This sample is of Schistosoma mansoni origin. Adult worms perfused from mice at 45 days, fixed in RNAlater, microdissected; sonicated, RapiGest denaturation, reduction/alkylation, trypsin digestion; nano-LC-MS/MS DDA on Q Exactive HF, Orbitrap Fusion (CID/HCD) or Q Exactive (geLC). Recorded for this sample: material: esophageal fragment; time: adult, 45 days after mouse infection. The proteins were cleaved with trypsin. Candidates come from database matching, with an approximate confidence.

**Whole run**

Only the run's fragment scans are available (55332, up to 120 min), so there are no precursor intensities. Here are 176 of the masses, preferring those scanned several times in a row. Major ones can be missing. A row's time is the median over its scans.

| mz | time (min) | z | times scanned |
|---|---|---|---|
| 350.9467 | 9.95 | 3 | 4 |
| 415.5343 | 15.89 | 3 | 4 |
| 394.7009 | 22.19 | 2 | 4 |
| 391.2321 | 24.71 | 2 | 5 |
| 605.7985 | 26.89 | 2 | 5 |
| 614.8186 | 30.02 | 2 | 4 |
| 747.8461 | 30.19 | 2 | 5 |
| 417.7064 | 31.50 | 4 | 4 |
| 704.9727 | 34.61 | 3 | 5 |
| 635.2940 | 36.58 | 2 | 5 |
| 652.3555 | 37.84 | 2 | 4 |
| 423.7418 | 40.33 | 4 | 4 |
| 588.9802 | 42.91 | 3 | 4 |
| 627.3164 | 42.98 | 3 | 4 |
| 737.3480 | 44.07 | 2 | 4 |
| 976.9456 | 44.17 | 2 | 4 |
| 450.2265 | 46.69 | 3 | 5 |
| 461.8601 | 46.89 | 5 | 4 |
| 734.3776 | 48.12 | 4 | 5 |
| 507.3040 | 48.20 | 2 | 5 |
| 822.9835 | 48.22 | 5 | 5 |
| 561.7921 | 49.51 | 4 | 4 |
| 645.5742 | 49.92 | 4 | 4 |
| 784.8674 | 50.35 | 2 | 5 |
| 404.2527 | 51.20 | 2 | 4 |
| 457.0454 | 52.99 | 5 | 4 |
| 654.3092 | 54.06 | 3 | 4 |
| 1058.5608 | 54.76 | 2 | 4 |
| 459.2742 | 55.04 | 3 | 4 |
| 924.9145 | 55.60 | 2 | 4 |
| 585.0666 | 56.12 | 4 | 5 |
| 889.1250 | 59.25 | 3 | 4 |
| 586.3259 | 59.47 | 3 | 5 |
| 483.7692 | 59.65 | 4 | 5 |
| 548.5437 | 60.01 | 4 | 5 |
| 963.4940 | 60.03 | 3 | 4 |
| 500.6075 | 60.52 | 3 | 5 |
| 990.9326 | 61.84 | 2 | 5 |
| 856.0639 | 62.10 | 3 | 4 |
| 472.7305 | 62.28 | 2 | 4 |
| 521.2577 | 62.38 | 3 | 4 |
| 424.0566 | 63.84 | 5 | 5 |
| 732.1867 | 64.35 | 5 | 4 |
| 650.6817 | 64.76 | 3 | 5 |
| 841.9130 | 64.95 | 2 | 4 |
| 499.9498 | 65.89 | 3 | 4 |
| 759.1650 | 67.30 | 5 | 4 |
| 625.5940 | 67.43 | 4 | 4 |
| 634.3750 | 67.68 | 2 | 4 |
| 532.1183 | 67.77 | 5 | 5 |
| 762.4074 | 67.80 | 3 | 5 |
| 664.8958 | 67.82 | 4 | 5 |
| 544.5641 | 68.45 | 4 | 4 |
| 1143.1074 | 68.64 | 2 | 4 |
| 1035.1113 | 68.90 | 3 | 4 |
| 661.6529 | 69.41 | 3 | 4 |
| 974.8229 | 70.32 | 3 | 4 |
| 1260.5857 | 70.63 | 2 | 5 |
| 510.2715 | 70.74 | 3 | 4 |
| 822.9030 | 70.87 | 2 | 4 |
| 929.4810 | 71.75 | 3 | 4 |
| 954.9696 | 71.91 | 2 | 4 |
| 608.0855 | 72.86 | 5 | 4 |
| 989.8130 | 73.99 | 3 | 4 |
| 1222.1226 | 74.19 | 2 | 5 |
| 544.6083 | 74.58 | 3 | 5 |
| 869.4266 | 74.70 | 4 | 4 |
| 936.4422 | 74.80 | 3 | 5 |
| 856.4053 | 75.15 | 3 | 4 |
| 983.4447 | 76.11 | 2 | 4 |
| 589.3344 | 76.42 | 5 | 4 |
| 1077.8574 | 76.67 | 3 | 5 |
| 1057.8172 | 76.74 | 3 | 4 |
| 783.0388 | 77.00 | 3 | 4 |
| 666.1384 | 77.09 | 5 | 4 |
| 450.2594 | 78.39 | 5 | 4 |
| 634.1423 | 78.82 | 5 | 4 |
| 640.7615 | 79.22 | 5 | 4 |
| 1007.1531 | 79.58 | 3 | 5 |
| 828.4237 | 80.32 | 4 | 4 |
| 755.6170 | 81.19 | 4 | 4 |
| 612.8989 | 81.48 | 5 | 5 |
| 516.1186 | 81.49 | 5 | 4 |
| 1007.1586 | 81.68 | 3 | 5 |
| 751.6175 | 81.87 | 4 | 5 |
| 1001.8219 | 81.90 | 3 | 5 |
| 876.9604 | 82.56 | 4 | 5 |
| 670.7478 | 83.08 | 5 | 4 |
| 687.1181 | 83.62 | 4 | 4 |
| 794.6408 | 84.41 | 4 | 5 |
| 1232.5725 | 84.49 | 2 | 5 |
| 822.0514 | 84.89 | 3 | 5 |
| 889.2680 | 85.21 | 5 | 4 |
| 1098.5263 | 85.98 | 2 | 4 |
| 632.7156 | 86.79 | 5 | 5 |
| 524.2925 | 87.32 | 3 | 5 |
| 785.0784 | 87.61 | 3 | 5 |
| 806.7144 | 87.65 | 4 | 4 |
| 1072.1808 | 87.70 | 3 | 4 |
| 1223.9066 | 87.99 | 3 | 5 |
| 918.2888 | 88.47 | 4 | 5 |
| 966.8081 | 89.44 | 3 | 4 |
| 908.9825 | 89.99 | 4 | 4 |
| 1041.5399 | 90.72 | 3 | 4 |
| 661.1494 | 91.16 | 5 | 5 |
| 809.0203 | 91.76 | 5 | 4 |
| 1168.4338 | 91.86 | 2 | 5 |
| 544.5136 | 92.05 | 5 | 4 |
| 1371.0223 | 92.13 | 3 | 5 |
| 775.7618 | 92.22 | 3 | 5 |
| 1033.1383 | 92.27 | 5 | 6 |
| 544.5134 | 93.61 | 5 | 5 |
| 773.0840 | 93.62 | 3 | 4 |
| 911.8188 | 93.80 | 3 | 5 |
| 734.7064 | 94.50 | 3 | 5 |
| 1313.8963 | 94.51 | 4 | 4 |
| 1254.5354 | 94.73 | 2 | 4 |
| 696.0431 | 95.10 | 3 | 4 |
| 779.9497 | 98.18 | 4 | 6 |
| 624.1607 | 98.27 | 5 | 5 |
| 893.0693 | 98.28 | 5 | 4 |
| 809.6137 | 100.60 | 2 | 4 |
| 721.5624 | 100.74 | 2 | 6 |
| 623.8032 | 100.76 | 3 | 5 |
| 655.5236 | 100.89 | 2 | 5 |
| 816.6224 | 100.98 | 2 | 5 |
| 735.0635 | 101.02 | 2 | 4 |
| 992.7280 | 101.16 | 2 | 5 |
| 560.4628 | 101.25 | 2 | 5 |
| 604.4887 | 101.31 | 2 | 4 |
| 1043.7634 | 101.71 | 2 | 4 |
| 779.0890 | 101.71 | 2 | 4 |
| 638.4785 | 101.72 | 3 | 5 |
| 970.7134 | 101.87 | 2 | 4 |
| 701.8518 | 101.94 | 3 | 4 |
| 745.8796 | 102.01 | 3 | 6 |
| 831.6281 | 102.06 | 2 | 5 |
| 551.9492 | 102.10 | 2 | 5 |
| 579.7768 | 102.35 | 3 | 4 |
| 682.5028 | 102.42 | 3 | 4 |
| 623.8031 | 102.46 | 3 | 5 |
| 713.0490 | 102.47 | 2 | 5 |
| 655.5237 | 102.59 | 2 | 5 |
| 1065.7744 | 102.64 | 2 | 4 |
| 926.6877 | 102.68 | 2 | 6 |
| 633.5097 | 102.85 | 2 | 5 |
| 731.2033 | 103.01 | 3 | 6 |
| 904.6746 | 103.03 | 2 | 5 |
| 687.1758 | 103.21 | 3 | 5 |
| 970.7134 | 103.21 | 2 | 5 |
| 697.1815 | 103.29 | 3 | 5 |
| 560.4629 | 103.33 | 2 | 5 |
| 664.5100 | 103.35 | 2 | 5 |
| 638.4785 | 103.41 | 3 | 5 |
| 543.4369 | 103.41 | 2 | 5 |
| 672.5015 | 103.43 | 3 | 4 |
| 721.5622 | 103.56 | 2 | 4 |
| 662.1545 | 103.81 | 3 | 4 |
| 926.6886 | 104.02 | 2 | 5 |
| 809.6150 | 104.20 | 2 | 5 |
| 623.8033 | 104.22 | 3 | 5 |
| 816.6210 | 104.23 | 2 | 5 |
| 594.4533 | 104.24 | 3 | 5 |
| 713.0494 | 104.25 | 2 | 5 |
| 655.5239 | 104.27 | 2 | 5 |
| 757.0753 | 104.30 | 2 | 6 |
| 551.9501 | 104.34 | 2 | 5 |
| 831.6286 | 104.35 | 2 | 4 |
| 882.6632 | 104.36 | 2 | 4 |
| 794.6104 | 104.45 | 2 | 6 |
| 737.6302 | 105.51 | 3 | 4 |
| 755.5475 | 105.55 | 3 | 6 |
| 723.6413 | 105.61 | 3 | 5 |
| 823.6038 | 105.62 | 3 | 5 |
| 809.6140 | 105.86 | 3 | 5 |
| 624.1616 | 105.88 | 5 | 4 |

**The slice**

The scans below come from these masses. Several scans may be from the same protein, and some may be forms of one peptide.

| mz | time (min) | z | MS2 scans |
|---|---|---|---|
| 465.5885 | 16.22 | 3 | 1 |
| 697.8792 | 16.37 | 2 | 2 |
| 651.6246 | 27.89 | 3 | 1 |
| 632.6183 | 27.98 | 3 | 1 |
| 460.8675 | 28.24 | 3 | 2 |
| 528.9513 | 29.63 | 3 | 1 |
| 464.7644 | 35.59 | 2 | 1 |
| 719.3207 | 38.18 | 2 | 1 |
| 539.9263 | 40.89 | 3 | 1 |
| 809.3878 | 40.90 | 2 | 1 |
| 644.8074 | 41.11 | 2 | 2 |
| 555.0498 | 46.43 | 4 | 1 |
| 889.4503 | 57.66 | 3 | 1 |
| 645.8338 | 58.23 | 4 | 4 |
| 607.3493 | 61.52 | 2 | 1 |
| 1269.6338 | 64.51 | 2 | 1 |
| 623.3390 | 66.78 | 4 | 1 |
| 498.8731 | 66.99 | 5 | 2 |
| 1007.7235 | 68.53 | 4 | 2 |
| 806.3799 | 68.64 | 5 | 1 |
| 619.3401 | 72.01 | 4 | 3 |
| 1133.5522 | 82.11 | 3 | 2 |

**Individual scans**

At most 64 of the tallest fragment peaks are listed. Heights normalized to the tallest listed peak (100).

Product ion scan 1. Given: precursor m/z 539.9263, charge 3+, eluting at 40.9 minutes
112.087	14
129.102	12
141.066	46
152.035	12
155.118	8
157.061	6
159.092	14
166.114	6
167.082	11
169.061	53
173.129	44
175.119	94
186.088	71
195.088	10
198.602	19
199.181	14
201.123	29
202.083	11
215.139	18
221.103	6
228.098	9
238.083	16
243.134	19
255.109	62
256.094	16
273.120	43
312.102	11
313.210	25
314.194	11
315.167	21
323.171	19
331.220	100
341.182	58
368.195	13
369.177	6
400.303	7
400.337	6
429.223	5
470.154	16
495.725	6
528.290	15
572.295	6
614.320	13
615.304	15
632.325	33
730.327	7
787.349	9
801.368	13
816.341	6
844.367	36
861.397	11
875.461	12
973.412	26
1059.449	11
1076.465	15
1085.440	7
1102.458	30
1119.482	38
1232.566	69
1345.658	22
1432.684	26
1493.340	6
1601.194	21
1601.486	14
Assigned peaks:
| m/z | ion |
|---|---|
| 175.119 | y1 +R |
| 331.220 | y2 +R |
| 166.114 | y2^2+ |
| 632.325 | y4 +WD |
| 861.397 | y7 +GGD |
| 495.725 | y8^2+ +E |
| 1119.482 | y9 +E |
| 1232.566 | y10 +I |
| 1345.658 | y11 +L |
| 1432.684 | y12 +S |
| 186.088 | b2 +AN |
| 273.120 | b3 +S |
| 313.210 | y2-18 |
| 314.194 | y2-17 |
| 429.223 | y3-17 |
| 614.320 | y4-18 |
| 615.304 | y4-17 |
| 730.327 | y5-17 |
| 787.349 | y6-17 |
| 844.367 | y7-17 |
| 973.412 | y8-17 |
| 1102.458 | y9-17 |
| 169.061 | b2-17 |
| 255.109 | b3-18 |
| 256.094 | b3-17 |
| 368.195 | b4-18 |
| 369.177 | b4-17 |
| 173.129 | internal-SL-28 |
| 201.123 | internal-SL |
| 202.083 | internal-NS |
| 215.139 | internal-IE-28 |
| 243.134 | internal-IE |
| 315.167 | internal-NSL |
| 112.087 | immonium R-17 |
| 159.092 | immonium W |
Top candidate: ANSLIEEGGDWDRR (99%)

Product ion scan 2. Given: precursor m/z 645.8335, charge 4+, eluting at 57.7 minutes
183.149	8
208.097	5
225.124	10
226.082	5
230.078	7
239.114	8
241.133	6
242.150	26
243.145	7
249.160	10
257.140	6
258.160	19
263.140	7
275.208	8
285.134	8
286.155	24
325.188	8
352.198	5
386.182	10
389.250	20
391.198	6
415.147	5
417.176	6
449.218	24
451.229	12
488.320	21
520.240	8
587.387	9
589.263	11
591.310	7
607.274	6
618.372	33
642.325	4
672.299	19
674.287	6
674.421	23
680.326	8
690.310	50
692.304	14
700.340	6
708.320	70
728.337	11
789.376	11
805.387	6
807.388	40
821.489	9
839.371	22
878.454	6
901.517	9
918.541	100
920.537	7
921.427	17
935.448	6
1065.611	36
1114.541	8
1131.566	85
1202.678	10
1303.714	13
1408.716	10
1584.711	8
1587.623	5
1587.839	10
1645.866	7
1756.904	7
Assigned peaks:
| m/z | ion |
|---|---|
| 275.208 | y2 +KK |
| 389.250 | y3 +N |
| 488.320 | y4 +V |
| 587.387 | y5 +V |
| 674.421 | y6 +S |
| 821.489 | y7 +F |
| 918.541 | y8 +P |
| 1065.611 | y9 +F |
| 1202.678 | y10 +H |
| 1303.714 | y11 +T |
| 1645.866 | y14 +NDI |
| 391.198 | b3 +KFD |
| 520.240 | b4 +E |
| 607.274 | b5 +S |
| 708.320 | b6 +T |
| 807.388 | b7 +V |
| 935.448 | b8 +Q |
| 901.517 | y8-17 |
| 1756.904 | y15-17 |
| 878.454 | y15-18^2+ |
| 258.160 | b2-18 |
| 589.263 | b5-18 |
| 690.310 | b6-18 |
| 789.376 | b7-18 |
| 680.326 | a6 |
| 230.078 | internal-ND |
| 239.114 | internal-TH |
| 243.145 | internal-NK |
| 257.140 | internal-HF-28 |
| 285.134 | internal-HF |
| 352.198 | internal-ITH |
| 386.182 | internal-THF |
Top candidate: KFDESTVQNDITHFPFSVVNKK (99%)

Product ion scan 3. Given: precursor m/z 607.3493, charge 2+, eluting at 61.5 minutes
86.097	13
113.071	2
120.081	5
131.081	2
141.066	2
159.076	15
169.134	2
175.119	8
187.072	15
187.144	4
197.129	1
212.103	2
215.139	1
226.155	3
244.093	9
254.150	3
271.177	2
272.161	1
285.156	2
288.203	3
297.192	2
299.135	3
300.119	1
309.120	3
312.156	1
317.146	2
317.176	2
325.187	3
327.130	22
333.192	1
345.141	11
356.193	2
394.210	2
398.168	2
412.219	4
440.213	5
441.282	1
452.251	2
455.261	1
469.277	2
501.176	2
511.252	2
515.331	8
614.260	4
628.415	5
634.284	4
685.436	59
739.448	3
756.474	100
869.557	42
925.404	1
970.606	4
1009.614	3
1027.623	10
Assigned peaks:
| m/z | ion |
|---|---|
| 175.119 | y1 +R |
| 288.203 | y2 +L |
| 515.331 | y4 +NI |
| 628.415 | y5 +L |
| 685.436 | y6 +G |
| 756.474 | y7 +A |
| 869.557 | y8 +I |
| 970.606 | y9 +T |
| 1027.623 | y10 +G |
| 187.072 | b2 +DA |
| 244.093 | b3 +G |
| 345.141 | b4 +T |
| 271.177 | y2-17 |
| 739.448 | y7-17 |
| 1009.614 | y10-18 |
| 327.130 | b4-18 |
| 440.213 | b5-18 |
| 511.252 | b6-18 |
| 159.076 | a2 |
| 317.146 | a4 |
| 187.144 | internal-TI-28 |
| 197.129 | internal-TI-18 |
| 215.139 | internal-TI |
| 254.150 | internal-GTI-18 |
| 272.161 | internal-GTI |
| 285.156 | internal-GLN |
| 356.193 | internal-AGLN |
| 86.097 | immonium L/I |
Top candidate: DAGTIAGLNILR (99%)

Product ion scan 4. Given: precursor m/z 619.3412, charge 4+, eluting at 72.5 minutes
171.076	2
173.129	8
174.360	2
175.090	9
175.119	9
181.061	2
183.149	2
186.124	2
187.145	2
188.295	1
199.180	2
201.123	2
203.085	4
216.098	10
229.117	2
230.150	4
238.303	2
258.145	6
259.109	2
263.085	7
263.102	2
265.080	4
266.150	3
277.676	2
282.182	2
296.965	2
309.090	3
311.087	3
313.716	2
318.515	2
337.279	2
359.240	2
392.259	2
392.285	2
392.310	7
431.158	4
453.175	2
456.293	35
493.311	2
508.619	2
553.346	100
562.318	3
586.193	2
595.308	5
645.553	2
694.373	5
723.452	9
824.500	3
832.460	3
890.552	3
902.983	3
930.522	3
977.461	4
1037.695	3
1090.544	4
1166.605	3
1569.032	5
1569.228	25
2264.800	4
Assigned peaks:
| m/z | ion |
|---|---|
| 175.119 | y1 +R |
| 359.240 | y3 +AL |
| 456.293 | y4 +P |
| 553.346 | y5 +P |
| 723.452 | y7 +GI |
| 824.500 | y8 +T |
| 203.085 | b2 +AM |
| 977.461 | b8 |
| 1090.544 | b9 +L |
| 175.090 | a2 |
| 186.124 | internal-GK |
| 201.123 | internal-DL-28 |
| 229.117 | internal-DL |
| 230.150 | internal-TK |
| 263.102 | internal-FD |
| 266.150 | internal-PPA |
| 282.182 | internal-PAL |
Top candidate: AMTKFNHFLGKFDLTGIPPALR (90%)

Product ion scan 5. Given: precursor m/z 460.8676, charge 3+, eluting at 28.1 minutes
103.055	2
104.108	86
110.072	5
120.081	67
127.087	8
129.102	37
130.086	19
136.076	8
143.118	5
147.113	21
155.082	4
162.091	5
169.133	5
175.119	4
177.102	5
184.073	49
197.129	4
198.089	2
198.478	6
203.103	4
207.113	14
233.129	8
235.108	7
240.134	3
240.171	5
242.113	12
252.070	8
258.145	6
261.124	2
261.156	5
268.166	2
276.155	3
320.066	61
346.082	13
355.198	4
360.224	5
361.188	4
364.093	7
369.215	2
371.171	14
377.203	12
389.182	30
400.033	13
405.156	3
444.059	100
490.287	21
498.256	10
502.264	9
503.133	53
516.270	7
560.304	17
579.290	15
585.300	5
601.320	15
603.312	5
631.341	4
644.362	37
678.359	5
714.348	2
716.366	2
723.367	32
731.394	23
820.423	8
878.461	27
Assigned peaks: no ion series assigned
Top candidate: no peptide assigned

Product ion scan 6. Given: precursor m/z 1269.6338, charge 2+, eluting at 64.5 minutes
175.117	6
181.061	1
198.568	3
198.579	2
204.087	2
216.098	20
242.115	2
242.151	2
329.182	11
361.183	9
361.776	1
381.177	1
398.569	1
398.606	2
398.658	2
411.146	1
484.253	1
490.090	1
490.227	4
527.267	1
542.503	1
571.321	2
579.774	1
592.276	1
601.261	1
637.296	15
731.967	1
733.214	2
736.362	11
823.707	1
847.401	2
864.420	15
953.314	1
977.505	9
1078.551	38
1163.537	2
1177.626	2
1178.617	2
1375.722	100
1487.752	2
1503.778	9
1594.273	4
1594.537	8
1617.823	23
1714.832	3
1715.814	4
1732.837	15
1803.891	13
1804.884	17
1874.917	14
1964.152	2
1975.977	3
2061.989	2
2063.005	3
Assigned peaks:
| m/z | ion |
|---|---|
| 175.117 | y1 +R |
| 361.183 | y3 +GE |
| 490.227 | y4 +E |
| 637.296 | y5 +F |
| 736.362 | y6 +V |
| 864.420 | y7 +Q |
| 977.505 | y8 +I |
| 1078.551 | y9 +T |
| 1177.626 | y10 +V |
| 1375.722 | y12 +PT |
| 1503.778 | y13 +Q |
| 1617.823 | y14 +N |
| 1732.837 | y15 +D |
| 1803.891 | y16 +A |
| 1874.917 | y17 +A |
| 1975.977 | y18 +T |
| 2063.005 | y19 +S |
| 216.098 | b2 +SQ |
| 329.182 | b3 +I |
| 1163.537 | b11 |
| 847.401 | y7-17 |
| 1714.832 | y15-18 |
| 1715.814 | y15-17 |
| 242.151 | internal-QI |
| 1804.884 | y16 isotope |
Top candidate: SQIFSTAADNQPTVTIQVFEGER (99%)

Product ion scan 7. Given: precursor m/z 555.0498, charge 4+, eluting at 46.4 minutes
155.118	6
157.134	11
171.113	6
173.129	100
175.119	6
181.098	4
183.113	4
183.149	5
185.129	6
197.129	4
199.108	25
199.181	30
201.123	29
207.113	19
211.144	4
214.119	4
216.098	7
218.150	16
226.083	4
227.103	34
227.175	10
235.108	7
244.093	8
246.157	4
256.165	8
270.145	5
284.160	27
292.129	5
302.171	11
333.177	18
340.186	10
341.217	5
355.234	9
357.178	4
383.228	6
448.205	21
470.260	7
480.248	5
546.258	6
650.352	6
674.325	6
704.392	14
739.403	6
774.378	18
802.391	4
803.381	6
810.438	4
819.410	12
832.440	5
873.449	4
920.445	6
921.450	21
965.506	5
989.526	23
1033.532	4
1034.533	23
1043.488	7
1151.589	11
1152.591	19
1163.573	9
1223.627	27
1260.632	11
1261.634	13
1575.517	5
Assigned peaks:
| m/z | ion |
|---|---|
| 333.177 | y3 +GEK |
| 448.205 | y4 +D |
| 704.392 | y6 +KK |
| 989.526 | y9 +GLD |
| 1152.591 | y10 +Y |
| 1223.627 | y11 +A |
| 227.175 | b2 +II |
| 341.217 | b3 +N |
| 470.260 | b4 +E |
| 739.403 | b7 +PTA |
| 810.438 | b8 +A |
| 802.391 | y7-17 |
| 650.352 | b6-18 |
| 199.181 | a2 |
| 214.119 | internal-AAA |
| 256.165 | internal-AAI |
| 270.145 | internal-PTA |
| 292.129 | internal-AYG |
| 357.178 | internal-INE |
Top candidate: IINEPTAAAIAYGLDKKDGEK (99%)

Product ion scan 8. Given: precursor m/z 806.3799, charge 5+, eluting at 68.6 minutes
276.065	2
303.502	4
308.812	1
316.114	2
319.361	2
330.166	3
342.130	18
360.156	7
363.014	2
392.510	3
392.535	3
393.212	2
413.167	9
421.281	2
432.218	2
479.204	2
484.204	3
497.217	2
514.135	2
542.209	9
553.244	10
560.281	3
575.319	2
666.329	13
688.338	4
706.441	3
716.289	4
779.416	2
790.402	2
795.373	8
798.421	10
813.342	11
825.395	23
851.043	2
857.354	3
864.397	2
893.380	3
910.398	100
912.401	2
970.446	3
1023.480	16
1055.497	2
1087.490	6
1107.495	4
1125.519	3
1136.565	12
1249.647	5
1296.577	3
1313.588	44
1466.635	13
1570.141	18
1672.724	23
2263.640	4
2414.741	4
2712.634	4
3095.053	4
Assigned peaks:
| m/z | ion |
|---|---|
| 432.218 | y3 +QER |
| 560.281 | y4 +Q |
| 688.338 | y5 +Q |
| 825.395 | y6 +H |
| 1087.490 | y8 +FD |
| 1313.588 | y10 +PE |
| 1672.724 | y13 +PFD |
| 421.281 | b4 |
| 779.416 | b7 +PTC[Carbamidomethyl] |
| 1136.565 | b10 +IED |
| 1249.647 | b11 +I |
| 316.114 | internal-EDA |
| 342.130 | internal-PED |
| 360.156 | internal-PFD |
| 393.212 | internal-PPPT |
| 413.167 | internal-PEDA |
| 497.217 | internal-HPFD |
| 542.209 | internal-PEDAE |
| 553.244 | internal-PPPTC[Carbamidomethyl] |
| 666.329 | internal-PPPTC[Carbamidomethyl]I |
| 716.289 | internal-PTC[Carbamidomethyl]IED |
Top candidate: LLPPPTC[Carbamidomethyl]IEDIPEDAESVELHPFDPEFDHQQQER (90%)

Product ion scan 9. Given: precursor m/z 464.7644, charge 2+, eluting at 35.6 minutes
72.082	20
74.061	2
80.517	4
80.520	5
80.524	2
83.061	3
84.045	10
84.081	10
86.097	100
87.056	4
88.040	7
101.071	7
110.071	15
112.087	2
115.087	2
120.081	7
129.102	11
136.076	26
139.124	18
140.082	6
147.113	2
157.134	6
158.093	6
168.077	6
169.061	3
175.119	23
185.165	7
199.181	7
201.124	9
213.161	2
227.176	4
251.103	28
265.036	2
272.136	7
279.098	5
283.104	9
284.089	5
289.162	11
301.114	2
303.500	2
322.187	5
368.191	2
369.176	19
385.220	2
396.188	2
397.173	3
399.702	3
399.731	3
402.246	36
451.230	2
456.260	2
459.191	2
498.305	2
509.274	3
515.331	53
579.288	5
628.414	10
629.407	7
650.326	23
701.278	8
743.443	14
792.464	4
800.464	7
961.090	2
Assigned peaks:
| m/z | ion |
|---|---|
| 175.119 | y1 +R |
| 289.162 | y2 +N |
| 402.246 | y3 +L |
| 515.331 | y4 +L |
| 628.414 | y5 +I |
| 743.443 | y6 +D |
| 800.464 | y7 +G |
| 301.114 | b3 +QGD |
| 272.136 | y2-17 |
| 385.220 | y3-17 |
| 498.305 | y4-17 |
| 168.077 | b2-18 |
| 169.061 | b2-17 |
| 283.104 | b3-18 |
| 284.089 | b3-17 |
| 396.188 | b4-18 |
| 397.173 | b4-17 |
| 509.274 | b5-18 |
| 101.071 | a1 |
| 158.093 | a2 |
| 199.181 | internal-IL-28 |
| 227.176 | internal-IL |
| 84.045 | immonium Q-17 |
| 86.097 | immonium L/I |
| 87.056 | immonium N |
| 88.040 | immonium D |
| 112.087 | immonium R-17 |
Top candidate: QGDILLNR (99%)

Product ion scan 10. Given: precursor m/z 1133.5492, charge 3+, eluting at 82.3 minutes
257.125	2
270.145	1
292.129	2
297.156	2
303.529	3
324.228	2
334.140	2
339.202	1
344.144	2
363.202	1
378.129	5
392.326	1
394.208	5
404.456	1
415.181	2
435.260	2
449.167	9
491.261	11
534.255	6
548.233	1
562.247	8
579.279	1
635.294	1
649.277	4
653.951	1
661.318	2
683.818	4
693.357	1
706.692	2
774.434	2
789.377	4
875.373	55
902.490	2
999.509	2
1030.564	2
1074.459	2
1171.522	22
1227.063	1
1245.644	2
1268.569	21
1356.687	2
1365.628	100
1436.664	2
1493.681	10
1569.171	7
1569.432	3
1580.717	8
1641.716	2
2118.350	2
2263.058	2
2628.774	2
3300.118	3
Assigned peaks:
| m/z | ion |
|---|---|
| 548.233 | y4 |
| 649.277 | y5 +T |
| 875.373 | y7 +PE |
| 1074.459 | y9 +AQ |
| 1171.522 | y10 +P |
| 1268.569 | y11 +P |
| 1365.628 | y12 +P |
| 1436.664 | y13 +A |
| 1493.681 | y14 +G |
| 1580.717 | y15 +S |
| 334.140 | b3 +AFD |
| 449.167 | b4 +D |
| 562.247 | b5 +I |
| 661.318 | b6 +V |
| 789.377 | b7 +Q |
| 999.509 | b9 +PI |
| 534.255 | a5 |
| 257.125 | internal-QQ |
| 292.129 | internal-YQ |
| 297.156 | internal-PAQ |
| 324.228 | internal-PII |
| 339.202 | internal-QPI |
| 344.144 | internal-DDI |
| 363.202 | internal-APPP |
| 378.129 | internal-FDD |
| 394.208 | internal-PPAQ |
| 491.261 | internal-PPPAQ |
Top candidate: AFDDIVQPIISSLYQQSGAPPPAQPETERDE (99%)

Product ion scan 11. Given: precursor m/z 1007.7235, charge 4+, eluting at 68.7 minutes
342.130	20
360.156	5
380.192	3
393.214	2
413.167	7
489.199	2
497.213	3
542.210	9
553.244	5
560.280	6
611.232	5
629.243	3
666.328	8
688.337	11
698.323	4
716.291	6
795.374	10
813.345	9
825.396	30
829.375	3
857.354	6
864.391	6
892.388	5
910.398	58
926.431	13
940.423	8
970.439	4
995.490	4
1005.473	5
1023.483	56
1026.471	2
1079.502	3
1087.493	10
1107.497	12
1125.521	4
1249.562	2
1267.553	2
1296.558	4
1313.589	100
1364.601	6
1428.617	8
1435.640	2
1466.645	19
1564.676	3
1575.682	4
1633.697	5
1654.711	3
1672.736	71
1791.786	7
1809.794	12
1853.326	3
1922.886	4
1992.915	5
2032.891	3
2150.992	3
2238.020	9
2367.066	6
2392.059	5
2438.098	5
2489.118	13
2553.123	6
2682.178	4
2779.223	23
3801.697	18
Same neutral mass as scan 8, at another charge and at about the same time. The peaks in common include that scan's y4, y5, y6, y8, y10 and y13.
Assigned peaks:
| m/z | ion |
|---|---|
| 560.280 | y4 |
| 688.337 | y5 +Q |
| 825.396 | y6 +H |
| 940.423 | y7 +D |
| 1087.493 | y8 +F |
| 1313.589 | y10 +PE |
| 1428.617 | y11 +D |
| 1575.682 | y12 +F |
| 1672.736 | y13 +P |
| 1809.794 | y14 +H |
| 1922.886 | y15 +L |
| 1026.471 | y16^2+ +E |
| 2150.992 | y17 +V |
| 2238.020 | y18 +S |
| 2367.066 | y19 +E |
| 2438.098 | y20 +A |
| 2553.123 | y21 +D |
| 2682.178 | y22 +E |
| 2779.223 | y23 +P |
| 3801.697 | y32 |
| 1296.558 | y10-17 |
| 1654.711 | y13-18 |
| 1791.786 | y14-18 |
| 342.130 | internal-PED |
| 360.156 | internal-PFD |
| 380.192 | internal-ELH |
| 393.214 | internal-PPPT |
| 413.167 | internal-PEDA |
| 489.199 | internal-FDPE |
| 497.213 | internal-HPFD |
| 542.210 | internal-PEDAE |
| 553.244 | internal-PPPTC[Carbamidomethyl] |
| 629.243 | internal-PEDAES |
| 666.328 | internal-PPPTC[Carbamidomethyl]I |
| 698.323 | internal-PPTC[Carbamidomethyl]IE |
| 716.291 | internal-PTC[Carbamidomethyl]IED |
Top candidate: LLPPPTC[Carbamidomethyl]IEDIPEDAESVELHPFDPEFDHQQQER (99%)

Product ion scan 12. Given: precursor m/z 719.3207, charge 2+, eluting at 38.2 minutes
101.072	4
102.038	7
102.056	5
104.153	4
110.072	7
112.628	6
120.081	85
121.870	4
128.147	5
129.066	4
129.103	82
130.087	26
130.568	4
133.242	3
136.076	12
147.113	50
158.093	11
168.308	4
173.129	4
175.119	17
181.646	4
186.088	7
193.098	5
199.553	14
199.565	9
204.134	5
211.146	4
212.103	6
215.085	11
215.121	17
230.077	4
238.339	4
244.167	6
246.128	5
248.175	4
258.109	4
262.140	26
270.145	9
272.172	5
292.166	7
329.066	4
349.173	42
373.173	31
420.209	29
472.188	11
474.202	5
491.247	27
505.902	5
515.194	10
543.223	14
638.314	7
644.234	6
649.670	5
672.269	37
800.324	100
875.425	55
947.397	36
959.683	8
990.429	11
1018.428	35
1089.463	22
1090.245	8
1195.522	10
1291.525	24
Assigned peaks:
| m/z | ion |
|---|---|
| 147.113 | y1 +K |
| 262.140 | y2 +D |
| 349.173 | y3 +S |
| 420.209 | y4 +A |
| 491.247 | y5 +A |
| 638.314 | y6 +F |
| 472.188 | b4 |
| 543.223 | b5 +A |
| 672.269 | b6 +E |
| 800.324 | b7 +Q |
| 947.397 | b8 +F |
| 1018.428 | b9 +A |
| 1089.463 | b10 +A |
| 1291.525 | b12 +SD |
| 129.103 | y1-18 |
| 130.087 | y1-17 |
| 258.109 | internal-EQ |
| 101.072 | immonium Q |
| 102.056 | immonium E |
| 120.081 | immonium F |
Top candidate: M[Oxidation]IND[Dehydrated]AEQFAASDK (50%)

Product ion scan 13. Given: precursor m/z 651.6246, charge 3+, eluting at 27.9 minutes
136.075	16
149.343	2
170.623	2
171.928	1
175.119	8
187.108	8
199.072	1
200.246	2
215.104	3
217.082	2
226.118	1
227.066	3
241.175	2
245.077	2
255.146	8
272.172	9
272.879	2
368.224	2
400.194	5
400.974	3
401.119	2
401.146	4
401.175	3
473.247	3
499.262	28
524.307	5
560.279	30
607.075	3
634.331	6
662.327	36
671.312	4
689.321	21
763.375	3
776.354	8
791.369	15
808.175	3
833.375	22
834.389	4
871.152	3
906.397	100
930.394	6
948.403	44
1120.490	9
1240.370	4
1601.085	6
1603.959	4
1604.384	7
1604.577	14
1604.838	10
Assigned peaks:
| m/z | ion |
|---|---|
| 175.119 | y1 +R |
| 272.172 | y2 +P |
| 473.247 | y4 +SN |
| 560.279 | y5 +S |
| 689.321 | y6 +E |
| 776.354 | y7 +S |
| 833.375 | y8 +G |
| 948.403 | y9 +D |
| 400.194 | b3 +[Carbamidomethyl]-RGE |
| 499.262 | b4 +V |
| 662.327 | b5 +Y |
| 791.369 | b6 +E |
| 906.397 | b7 +D |
| 1120.490 | b9 +VD |
| 255.146 | y2-17 |
| 671.312 | y6-18 |
| 930.394 | y9-18 |
| 634.331 | a5 |
| 763.375 | a6 |
| 187.108 | internal-DV-28 |
| 199.072 | internal-SE-18 |
| 215.104 | internal-DV |
| 217.082 | internal-SE |
| 227.066 | internal-ED-18 |
| 245.077 | internal-ED |
| 136.075 | immonium Y |
Top candidate: [Carbamidomethyl]-RGEVYEDVDGSESSNPR (75%)

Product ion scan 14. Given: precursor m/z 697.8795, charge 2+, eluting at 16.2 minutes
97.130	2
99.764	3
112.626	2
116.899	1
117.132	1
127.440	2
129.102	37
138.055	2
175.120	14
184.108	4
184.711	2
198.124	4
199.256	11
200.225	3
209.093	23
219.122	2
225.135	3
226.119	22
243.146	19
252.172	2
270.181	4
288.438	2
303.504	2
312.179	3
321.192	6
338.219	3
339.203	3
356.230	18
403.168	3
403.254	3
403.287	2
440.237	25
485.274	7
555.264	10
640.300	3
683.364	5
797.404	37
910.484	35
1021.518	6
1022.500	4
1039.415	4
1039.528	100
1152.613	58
Assigned peaks:
| m/z | ion |
|---|---|
| 175.120 | y1 +R |
| 312.179 | y2 +H |
| 440.237 | y3 +Q |
| 555.264 | y4 +D |
| 683.364 | y5 +K |
| 797.404 | y6 +N |
| 910.484 | y7 +I |
| 1039.528 | y8 +E |
| 1152.613 | y9 +I |
| 243.146 | b2 +NK |
| 356.230 | b3 +I |
| 485.274 | b4 +E |
| 1021.518 | y8-18 |
| 1022.500 | y8-17 |
| 225.135 | b2-18 |
| 226.119 | b2-17 |
| 338.219 | b3-18 |
| 339.203 | b3-17 |
Top candidate: NKIEINKDQHR (99%)

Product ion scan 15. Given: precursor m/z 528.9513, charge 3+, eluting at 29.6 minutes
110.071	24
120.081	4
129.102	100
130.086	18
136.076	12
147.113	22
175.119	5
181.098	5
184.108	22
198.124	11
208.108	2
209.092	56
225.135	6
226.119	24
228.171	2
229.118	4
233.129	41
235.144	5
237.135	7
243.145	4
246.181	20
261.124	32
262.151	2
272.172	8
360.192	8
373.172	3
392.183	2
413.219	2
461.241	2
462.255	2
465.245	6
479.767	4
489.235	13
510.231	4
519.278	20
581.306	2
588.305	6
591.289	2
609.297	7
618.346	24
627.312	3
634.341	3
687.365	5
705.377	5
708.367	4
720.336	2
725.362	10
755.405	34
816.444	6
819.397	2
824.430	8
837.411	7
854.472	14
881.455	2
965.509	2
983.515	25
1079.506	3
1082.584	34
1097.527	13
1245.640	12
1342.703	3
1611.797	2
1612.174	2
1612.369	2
Assigned peaks:
| m/z | ion |
|---|---|
| 147.113 | y1 +K |
| 246.181 | y2 +V |
| 462.255 | y4 +SE |
| 519.278 | y5 +G |
| 618.346 | y6 +V |
| 755.405 | y7 +H |
| 854.472 | y8 +V |
| 983.515 | y9 +E |
| 1082.584 | y10 +V |
| 1245.640 | y11 +Y |
| 1342.703 | y12 +P |
| 243.145 | b2 +NK |
| 129.102 | y1-18 |
| 130.086 | y1-17 |
| 228.171 | y2-18 |
| 965.509 | y9-18 |
| 225.135 | b2-18 |
| 226.119 | b2-17 |
| 229.118 | internal-VE |
| 233.129 | internal-PY-28 |
| 237.135 | internal-VH |
| 261.124 | internal-PY |
| 360.192 | internal-PYV |
| 373.172 | internal-VGSE |
| 392.183 | internal-YVE |
| 465.245 | internal-VEVH |
| 489.235 | internal-PYVE |
| 588.305 | internal-PYVEV |
| 725.362 | internal-PYVEVH |
| 110.071 | immonium H |
| 136.076 | immonium Y |
Top candidate: NKPYVEVHVGSEVK (99%)

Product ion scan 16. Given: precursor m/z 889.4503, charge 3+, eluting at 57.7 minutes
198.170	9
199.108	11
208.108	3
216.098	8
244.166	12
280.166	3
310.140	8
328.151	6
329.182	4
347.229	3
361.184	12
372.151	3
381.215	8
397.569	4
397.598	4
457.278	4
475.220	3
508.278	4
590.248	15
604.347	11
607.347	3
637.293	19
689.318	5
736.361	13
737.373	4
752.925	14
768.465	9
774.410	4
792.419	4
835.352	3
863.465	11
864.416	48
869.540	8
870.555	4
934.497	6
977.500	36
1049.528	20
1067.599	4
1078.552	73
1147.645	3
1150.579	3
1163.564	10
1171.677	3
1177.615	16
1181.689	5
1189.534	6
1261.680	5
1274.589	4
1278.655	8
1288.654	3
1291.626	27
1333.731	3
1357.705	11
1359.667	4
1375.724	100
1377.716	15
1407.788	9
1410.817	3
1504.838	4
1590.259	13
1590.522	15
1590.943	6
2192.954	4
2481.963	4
Compared with scan 6, the neutral mass is about 128.08 Da heavier. The peaks in common include that scan's y3, y5, y6, y7, y8, y9, y10 and y12. Moved by the same mass: that scan's b11 to 1291.626 (b12 here).
Assigned peaks:
| m/z | ion |
|---|---|
| 361.184 | y3 +GER |
| 637.293 | y5 +FE |
| 736.361 | y6 +V |
| 864.416 | y7 +Q |
| 977.500 | y8 +I |
| 1078.552 | y9 +T |
| 1177.615 | y10 +V |
| 1278.655 | y11 +T |
| 1375.724 | y12 +P |
| 457.278 | b4 |
| 604.347 | b5 +F |
| 792.419 | b7 +ST |
| 863.465 | b8 +A |
| 934.497 | b9 +A |
| 1049.528 | b10 +D |
| 1163.564 | b11 +N |
| 1291.626 | b12 +Q |
| 310.140 | y5-18^2+ |
| 1357.705 | y12-18 |
| 199.108 | b2-17 |
| 774.410 | b7-18 |
| 1274.589 | b12-17 |
| 216.098 | internal-SQ |
| 329.182 | internal-SQI |
| 372.151 | internal-AADN |
Top candidate: KSQIFSTAADNQPTVTIQVFEGER (99%)

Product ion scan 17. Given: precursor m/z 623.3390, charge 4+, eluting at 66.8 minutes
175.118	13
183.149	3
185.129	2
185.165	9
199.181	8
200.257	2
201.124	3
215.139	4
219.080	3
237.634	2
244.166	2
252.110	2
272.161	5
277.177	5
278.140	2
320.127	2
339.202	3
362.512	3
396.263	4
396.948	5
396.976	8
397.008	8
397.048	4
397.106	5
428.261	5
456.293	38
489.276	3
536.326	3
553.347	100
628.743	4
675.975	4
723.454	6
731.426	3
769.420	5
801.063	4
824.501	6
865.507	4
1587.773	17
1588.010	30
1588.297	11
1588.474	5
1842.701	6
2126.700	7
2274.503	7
Against scan 4, the neutral mass is about 15.99 Da heavier. Recurring here: scan 4's y1, y4, y5, y7 and y8. Moved by the same mass: that scan's b2 to 219.080.
Assigned peaks:
| m/z | ion |
|---|---|
| 175.118 | y1 +R |
| 456.293 | y4 +PAL |
| 553.347 | y5 +P |
| 277.177 | y5^2+ |
| 723.454 | y7 +GI |
| 824.501 | y8 +T |
| 219.080 | b2 +AM[Oxidation] |
| 320.127 | b3 +T |
| 185.129 | internal-AL |
| 215.139 | internal-LT |
| 252.110 | internal-NH |
| 272.161 | internal-LTG |
Top candidate: AM[Oxidation]TKFNHFLGKFDLTGIPPALR (90%)

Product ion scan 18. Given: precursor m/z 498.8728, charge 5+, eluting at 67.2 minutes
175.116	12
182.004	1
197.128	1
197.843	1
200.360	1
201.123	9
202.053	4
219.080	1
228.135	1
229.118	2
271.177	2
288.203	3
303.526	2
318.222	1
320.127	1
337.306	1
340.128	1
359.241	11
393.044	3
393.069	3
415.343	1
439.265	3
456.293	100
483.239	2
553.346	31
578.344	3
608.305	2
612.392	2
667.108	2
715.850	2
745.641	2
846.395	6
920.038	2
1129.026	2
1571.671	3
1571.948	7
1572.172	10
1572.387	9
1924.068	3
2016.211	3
Same neutral mass as scan 17, in a different charge state and at about the same time. Recurring here: scan 17's b2, b3, y4 and y5.
Assigned peaks:
| m/z | ion |
|---|---|
| 288.203 | y2 +LR |
| 359.241 | y3 +A |
| 456.293 | y4 +P |
| 553.346 | y5 +P |
| 219.080 | b2 +AM[Oxidation] |
| 320.127 | b3 +T |
| 846.395 | b7 |
| 271.177 | y2-17 |
| 439.265 | y4-17 |
| 201.123 | internal-DL-28 |
| 229.118 | internal-DL |
Top candidate: AM[Oxidation]TKFNHFLGKFDLTGIPPALR (90%)

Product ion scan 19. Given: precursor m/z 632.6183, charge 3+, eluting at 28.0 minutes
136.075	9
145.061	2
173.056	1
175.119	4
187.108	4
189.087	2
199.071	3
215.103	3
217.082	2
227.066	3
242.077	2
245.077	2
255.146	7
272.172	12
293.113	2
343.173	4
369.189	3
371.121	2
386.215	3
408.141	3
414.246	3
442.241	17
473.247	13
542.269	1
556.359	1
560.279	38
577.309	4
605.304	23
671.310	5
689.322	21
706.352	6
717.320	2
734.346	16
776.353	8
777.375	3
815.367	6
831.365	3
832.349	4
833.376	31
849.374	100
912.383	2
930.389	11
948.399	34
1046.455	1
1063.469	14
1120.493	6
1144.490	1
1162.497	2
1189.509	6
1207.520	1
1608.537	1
Assigned peaks:
| m/z | ion |
|---|---|
| 175.119 | y1 +R |
| 272.172 | y2 +P |
| 386.215 | y3 +N |
| 473.247 | y4 +S |
| 560.279 | y5 +S |
| 689.322 | y6 +E |
| 776.353 | y7 +S |
| 833.376 | y8 +G |
| 948.399 | y9 +D |
| 1162.497 | y11 +DV |
| 343.173 | b3 +RGE |
| 442.241 | b4 +V |
| 605.304 | b5 +Y |
| 734.346 | b6 +E |
| 849.374 | b7 +D |
| 1063.469 | b9 +VD |
| 1120.493 | b10 +G |
| 1207.520 | b11 +S |
| 255.146 | y2-17 |
| 369.189 | y3-17 |
| 542.269 | y5-18 |
| 671.310 | y6-18 |
| 815.367 | y8-18 |
| 930.389 | y9-18 |
| 1144.490 | y11-18 |
| 717.320 | b6-17 |
| 831.365 | b7-18 |
| 832.349 | b7-17 |
| 1189.509 | b11-18 |
| 414.246 | a4 |
| 577.309 | a5 |
| 706.352 | a6 |
| 145.061 | internal-GS |
| 173.056 | internal-DG |
| 187.108 | internal-DV-28 |
| 189.087 | internal-SE-28 |
| 199.071 | internal-SE-18 |
| 215.103 | internal-DV |
| 217.082 | internal-SE |
| 227.066 | internal-ED-18 |
| 245.077 | internal-ED |
| 293.113 | internal-YE |
| 408.141 | internal-YED |
| 136.075 | immonium Y |
Top candidate: RGEVYEDVDGSESSNPR (99%)

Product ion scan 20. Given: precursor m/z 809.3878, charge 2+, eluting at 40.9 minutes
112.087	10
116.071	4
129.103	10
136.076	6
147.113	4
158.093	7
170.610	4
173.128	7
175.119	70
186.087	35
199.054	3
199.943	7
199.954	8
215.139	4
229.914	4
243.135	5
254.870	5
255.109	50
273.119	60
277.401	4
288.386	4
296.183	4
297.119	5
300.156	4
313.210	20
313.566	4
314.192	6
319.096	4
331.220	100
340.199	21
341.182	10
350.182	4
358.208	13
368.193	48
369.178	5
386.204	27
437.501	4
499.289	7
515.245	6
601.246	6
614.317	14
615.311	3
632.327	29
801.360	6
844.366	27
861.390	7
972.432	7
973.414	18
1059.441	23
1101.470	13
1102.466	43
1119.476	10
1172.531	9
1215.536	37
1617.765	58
Same neutral mass as scan 1, at another charge and at about the same time. Shared peaks include scan 1's b2, b3, y1, y2, y4, y7 and y9.
Assigned peaks:
| m/z | ion |
|---|---|
| 175.119 | y1 +R |
| 331.220 | y2 +R |
| 632.327 | y4 +WD |
| 861.390 | y7 +GGD |
| 1119.476 | y9 +EE |
| 186.087 | b2 +AN |
| 273.119 | b3 +S |
| 386.204 | b4 +L |
| 499.289 | b5 +I |
| 1172.531 | b11 |
| 313.210 | y2-18 |
| 314.192 | y2-17 |
| 614.317 | y4-18 |
| 844.366 | y7-17 |
| 972.432 | y8-18 |
| 973.414 | y8-17 |
| 1101.470 | y9-18 |
| 1102.466 | y9-17 |
| 1215.536 | y10-17 |
| 255.109 | b3-18 |
| 368.193 | b4-18 |
| 369.178 | b4-17 |
| 158.093 | a2 |
| 358.208 | a4 |
| 1617.765 | prec |
| 215.139 | internal-IE-28 |
| 243.135 | internal-IE |
| 112.087 | immonium R-17 |
Top candidate: ANSLIEEGGDWDRR (99%)

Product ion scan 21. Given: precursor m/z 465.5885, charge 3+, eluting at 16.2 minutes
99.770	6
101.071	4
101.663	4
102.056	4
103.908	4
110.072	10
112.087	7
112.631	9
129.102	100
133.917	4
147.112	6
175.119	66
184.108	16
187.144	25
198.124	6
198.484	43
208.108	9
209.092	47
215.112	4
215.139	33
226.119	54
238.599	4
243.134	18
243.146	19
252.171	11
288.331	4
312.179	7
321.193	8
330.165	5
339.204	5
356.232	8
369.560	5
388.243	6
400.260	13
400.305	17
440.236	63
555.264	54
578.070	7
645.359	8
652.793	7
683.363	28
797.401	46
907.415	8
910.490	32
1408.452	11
Same neutral mass as scan 14, at another charge and at about the same time. Shared peaks include that scan's b3, y1, y2, y3, y4, y5, y6 and y7.
Assigned peaks:
| m/z | ion |
|---|---|
| 175.119 | y1 +R |
| 312.179 | y2 +H |
| 440.236 | y3 +Q |
| 555.264 | y4 +D |
| 683.363 | y5 +K |
| 797.401 | y6 +N |
| 910.490 | y7 +I |
| 243.146 | b2 +NK |
| 356.232 | b3 +I |
| 226.119 | b2-17 |
| 339.204 | b3-17 |
| 215.139 | internal-IE-28 |
| 243.134 | internal-IE |
| 101.071 | immonium Q |
| 102.056 | immonium E |
| 110.072 | immonium H |
| 112.087 | immonium R-17 |
Top candidate: NKIEINKDQHR (98%)

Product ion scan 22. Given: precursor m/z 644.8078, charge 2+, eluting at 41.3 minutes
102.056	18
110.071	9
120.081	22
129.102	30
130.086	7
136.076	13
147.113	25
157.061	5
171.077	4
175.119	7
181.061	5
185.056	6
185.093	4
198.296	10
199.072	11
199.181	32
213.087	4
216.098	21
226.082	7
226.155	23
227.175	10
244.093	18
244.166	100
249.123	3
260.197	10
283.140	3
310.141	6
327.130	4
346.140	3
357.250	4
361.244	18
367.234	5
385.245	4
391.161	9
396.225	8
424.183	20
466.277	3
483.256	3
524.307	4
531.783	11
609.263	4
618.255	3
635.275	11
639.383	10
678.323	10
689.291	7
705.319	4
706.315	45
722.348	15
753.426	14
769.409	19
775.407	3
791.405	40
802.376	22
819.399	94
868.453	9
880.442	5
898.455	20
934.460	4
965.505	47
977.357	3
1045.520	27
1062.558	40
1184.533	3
Assigned peaks:
| m/z | ion |
|---|---|
| 147.113 | y1 +K |
| 260.197 | y2 +L |
| 361.244 | y3 +T |
| 524.307 | y4 +Y |
| 769.409 | y7 +SSA |
| 898.455 | y8 +E |
| 1045.520 | y9 +F |
| 244.093 | b2 +NE |
| 391.161 | b3 +F |
| 129.102 | y1-18 |
| 130.086 | y1-17 |
| 880.442 | y8-18 |
| 226.082 | b2-18 |
| 216.098 | a2 |
| 102.056 | immonium E |
| 120.081 | immonium F |
| 136.076 | immonium Y |
Top candidate: NEFESSAYTLK (99%)
Likely interfering peptide: LLPPDNPNALPK/2 at m/z 644.87, with b2 227.175, y2 244.166, y3 357.250, y6 639.383, y7 753.426, y8 868.453, y9 965.505, y10 1062.558

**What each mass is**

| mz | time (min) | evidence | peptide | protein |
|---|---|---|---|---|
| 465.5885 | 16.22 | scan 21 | NKIEINKDQHR | Putative heat shock protein 70 (Hsp70) (G4V910) |
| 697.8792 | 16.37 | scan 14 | NKIEINKDQHR | Putative heat shock protein 70 (Hsp70) (G4V910) |
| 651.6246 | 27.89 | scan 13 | [Carbamidomethyl]-RGEVYEDVDGSESSNPR (uncertain) | Putative hsp40, subfamily A, members 1,2,4 (G4V805), if the peptide is right |
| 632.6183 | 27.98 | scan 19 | RGEVYEDVDGSESSNPR | Putative hsp40, subfamily A, members 1,2,4 (G4V805) |
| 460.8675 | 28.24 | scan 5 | no label | - |
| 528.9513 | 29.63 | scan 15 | NKPYVEVHVGSEVK | Putative heat shock protein 70 (Hsp70) (G4V910) |
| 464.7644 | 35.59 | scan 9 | QGDILLNR | 26S proteasome non-ATPase regulatory subunit 6 (G4VGE8) |
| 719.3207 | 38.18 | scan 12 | M[Oxidation]IND[Dehydrated]AEQFAASDK (uncertain) | Putative heat shock protein 70 (Hsp70) (G4V910), if the peptide is right |
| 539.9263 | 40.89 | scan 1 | ANSLIEEGGDWDRR | 26S proteasome non-ATPase regulatory subunit 6 (G4VGE8) |
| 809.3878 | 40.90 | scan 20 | ANSLIEEGGDWDRR | 26S proteasome non-ATPase regulatory subunit 6 (G4VGE8) |
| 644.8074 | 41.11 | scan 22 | NEFESSAYTLK | Putative heat shock protein 70 (Hsp70) (G4V910) |
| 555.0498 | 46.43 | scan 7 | IINEPTAAAIAYGLDKKDGEK | Putative heat shock protein 70 (Hsp70) (G4V910) |
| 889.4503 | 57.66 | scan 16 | KSQIFSTAADNQPTVTIQVFEGER | Putative heat shock protein 70 (Hsp70) (G4V910) |
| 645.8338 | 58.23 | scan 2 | KFDESTVQNDITHFPFSVVNKK | Putative heat shock protein 70 (Hsp70) (G4V910) |
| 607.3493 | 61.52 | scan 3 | DAGTIAGLNILR | Putative heat shock protein 70 (Hsp70) (G4V910) |
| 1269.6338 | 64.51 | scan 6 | SQIFSTAADNQPTVTIQVFEGER | Putative heat shock protein 70 (Hsp70) (G4V910) |
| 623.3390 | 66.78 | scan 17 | AM[Oxidation]TKFNHFLGKFDLTGIPPALR | Putative heat shock protein 70 (Hsp70) (G4V910) |
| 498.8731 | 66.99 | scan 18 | AM[Oxidation]TKFNHFLGKFDLTGIPPALR | Putative heat shock protein 70 (Hsp70) (G4V910) |
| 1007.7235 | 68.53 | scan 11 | LLPPPTC[Carbamidomethyl]IEDIPEDAESVELHPFDPEFDHQQQER | Putative hsp40, subfamily A, members 1,2,4 (G4V805) |
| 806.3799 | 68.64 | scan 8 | LLPPPTC[Carbamidomethyl]IEDIPEDAESVELHPFDPEFDHQQQER | Putative hsp40, subfamily A, members 1,2,4 (G4V805) |
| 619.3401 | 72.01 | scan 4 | AMTKFNHFLGKFDLTGIPPALR | Putative heat shock protein 70 (Hsp70) (G4V910) |
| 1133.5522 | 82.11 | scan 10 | AFDDIVQPIISSLYQQSGAPPPAQPETERDE | Putative heat shock protein 70 (Hsp70) (G4V910) |

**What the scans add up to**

- Scans 1, 9 and 20: 2 peptides of 26S proteasome non-ATPase regulatory subunit 6 (G4VGE8). These scans cover residues 166-179 and 374-381 of its 391 residues.
- Scans 2, 3, 4, 6, 7, 10, 14, 15, 16, 17, 18, 21 and 22: 10 peptides of Putative heat shock protein 70 (Hsp70) (G4V910). These scans cover residues 99-134, 182-214, 442-487, 517-527, 558-568 and 617-647 of its 648 residues. Scan 12 may belong here too.
- Scans 8, 11 and 19: 2 peptides of Putative hsp40, subfamily A, members 1,2,4 (G4V805). These scans cover residues 345-395 of its 401 residues. Scan 13 may belong here too.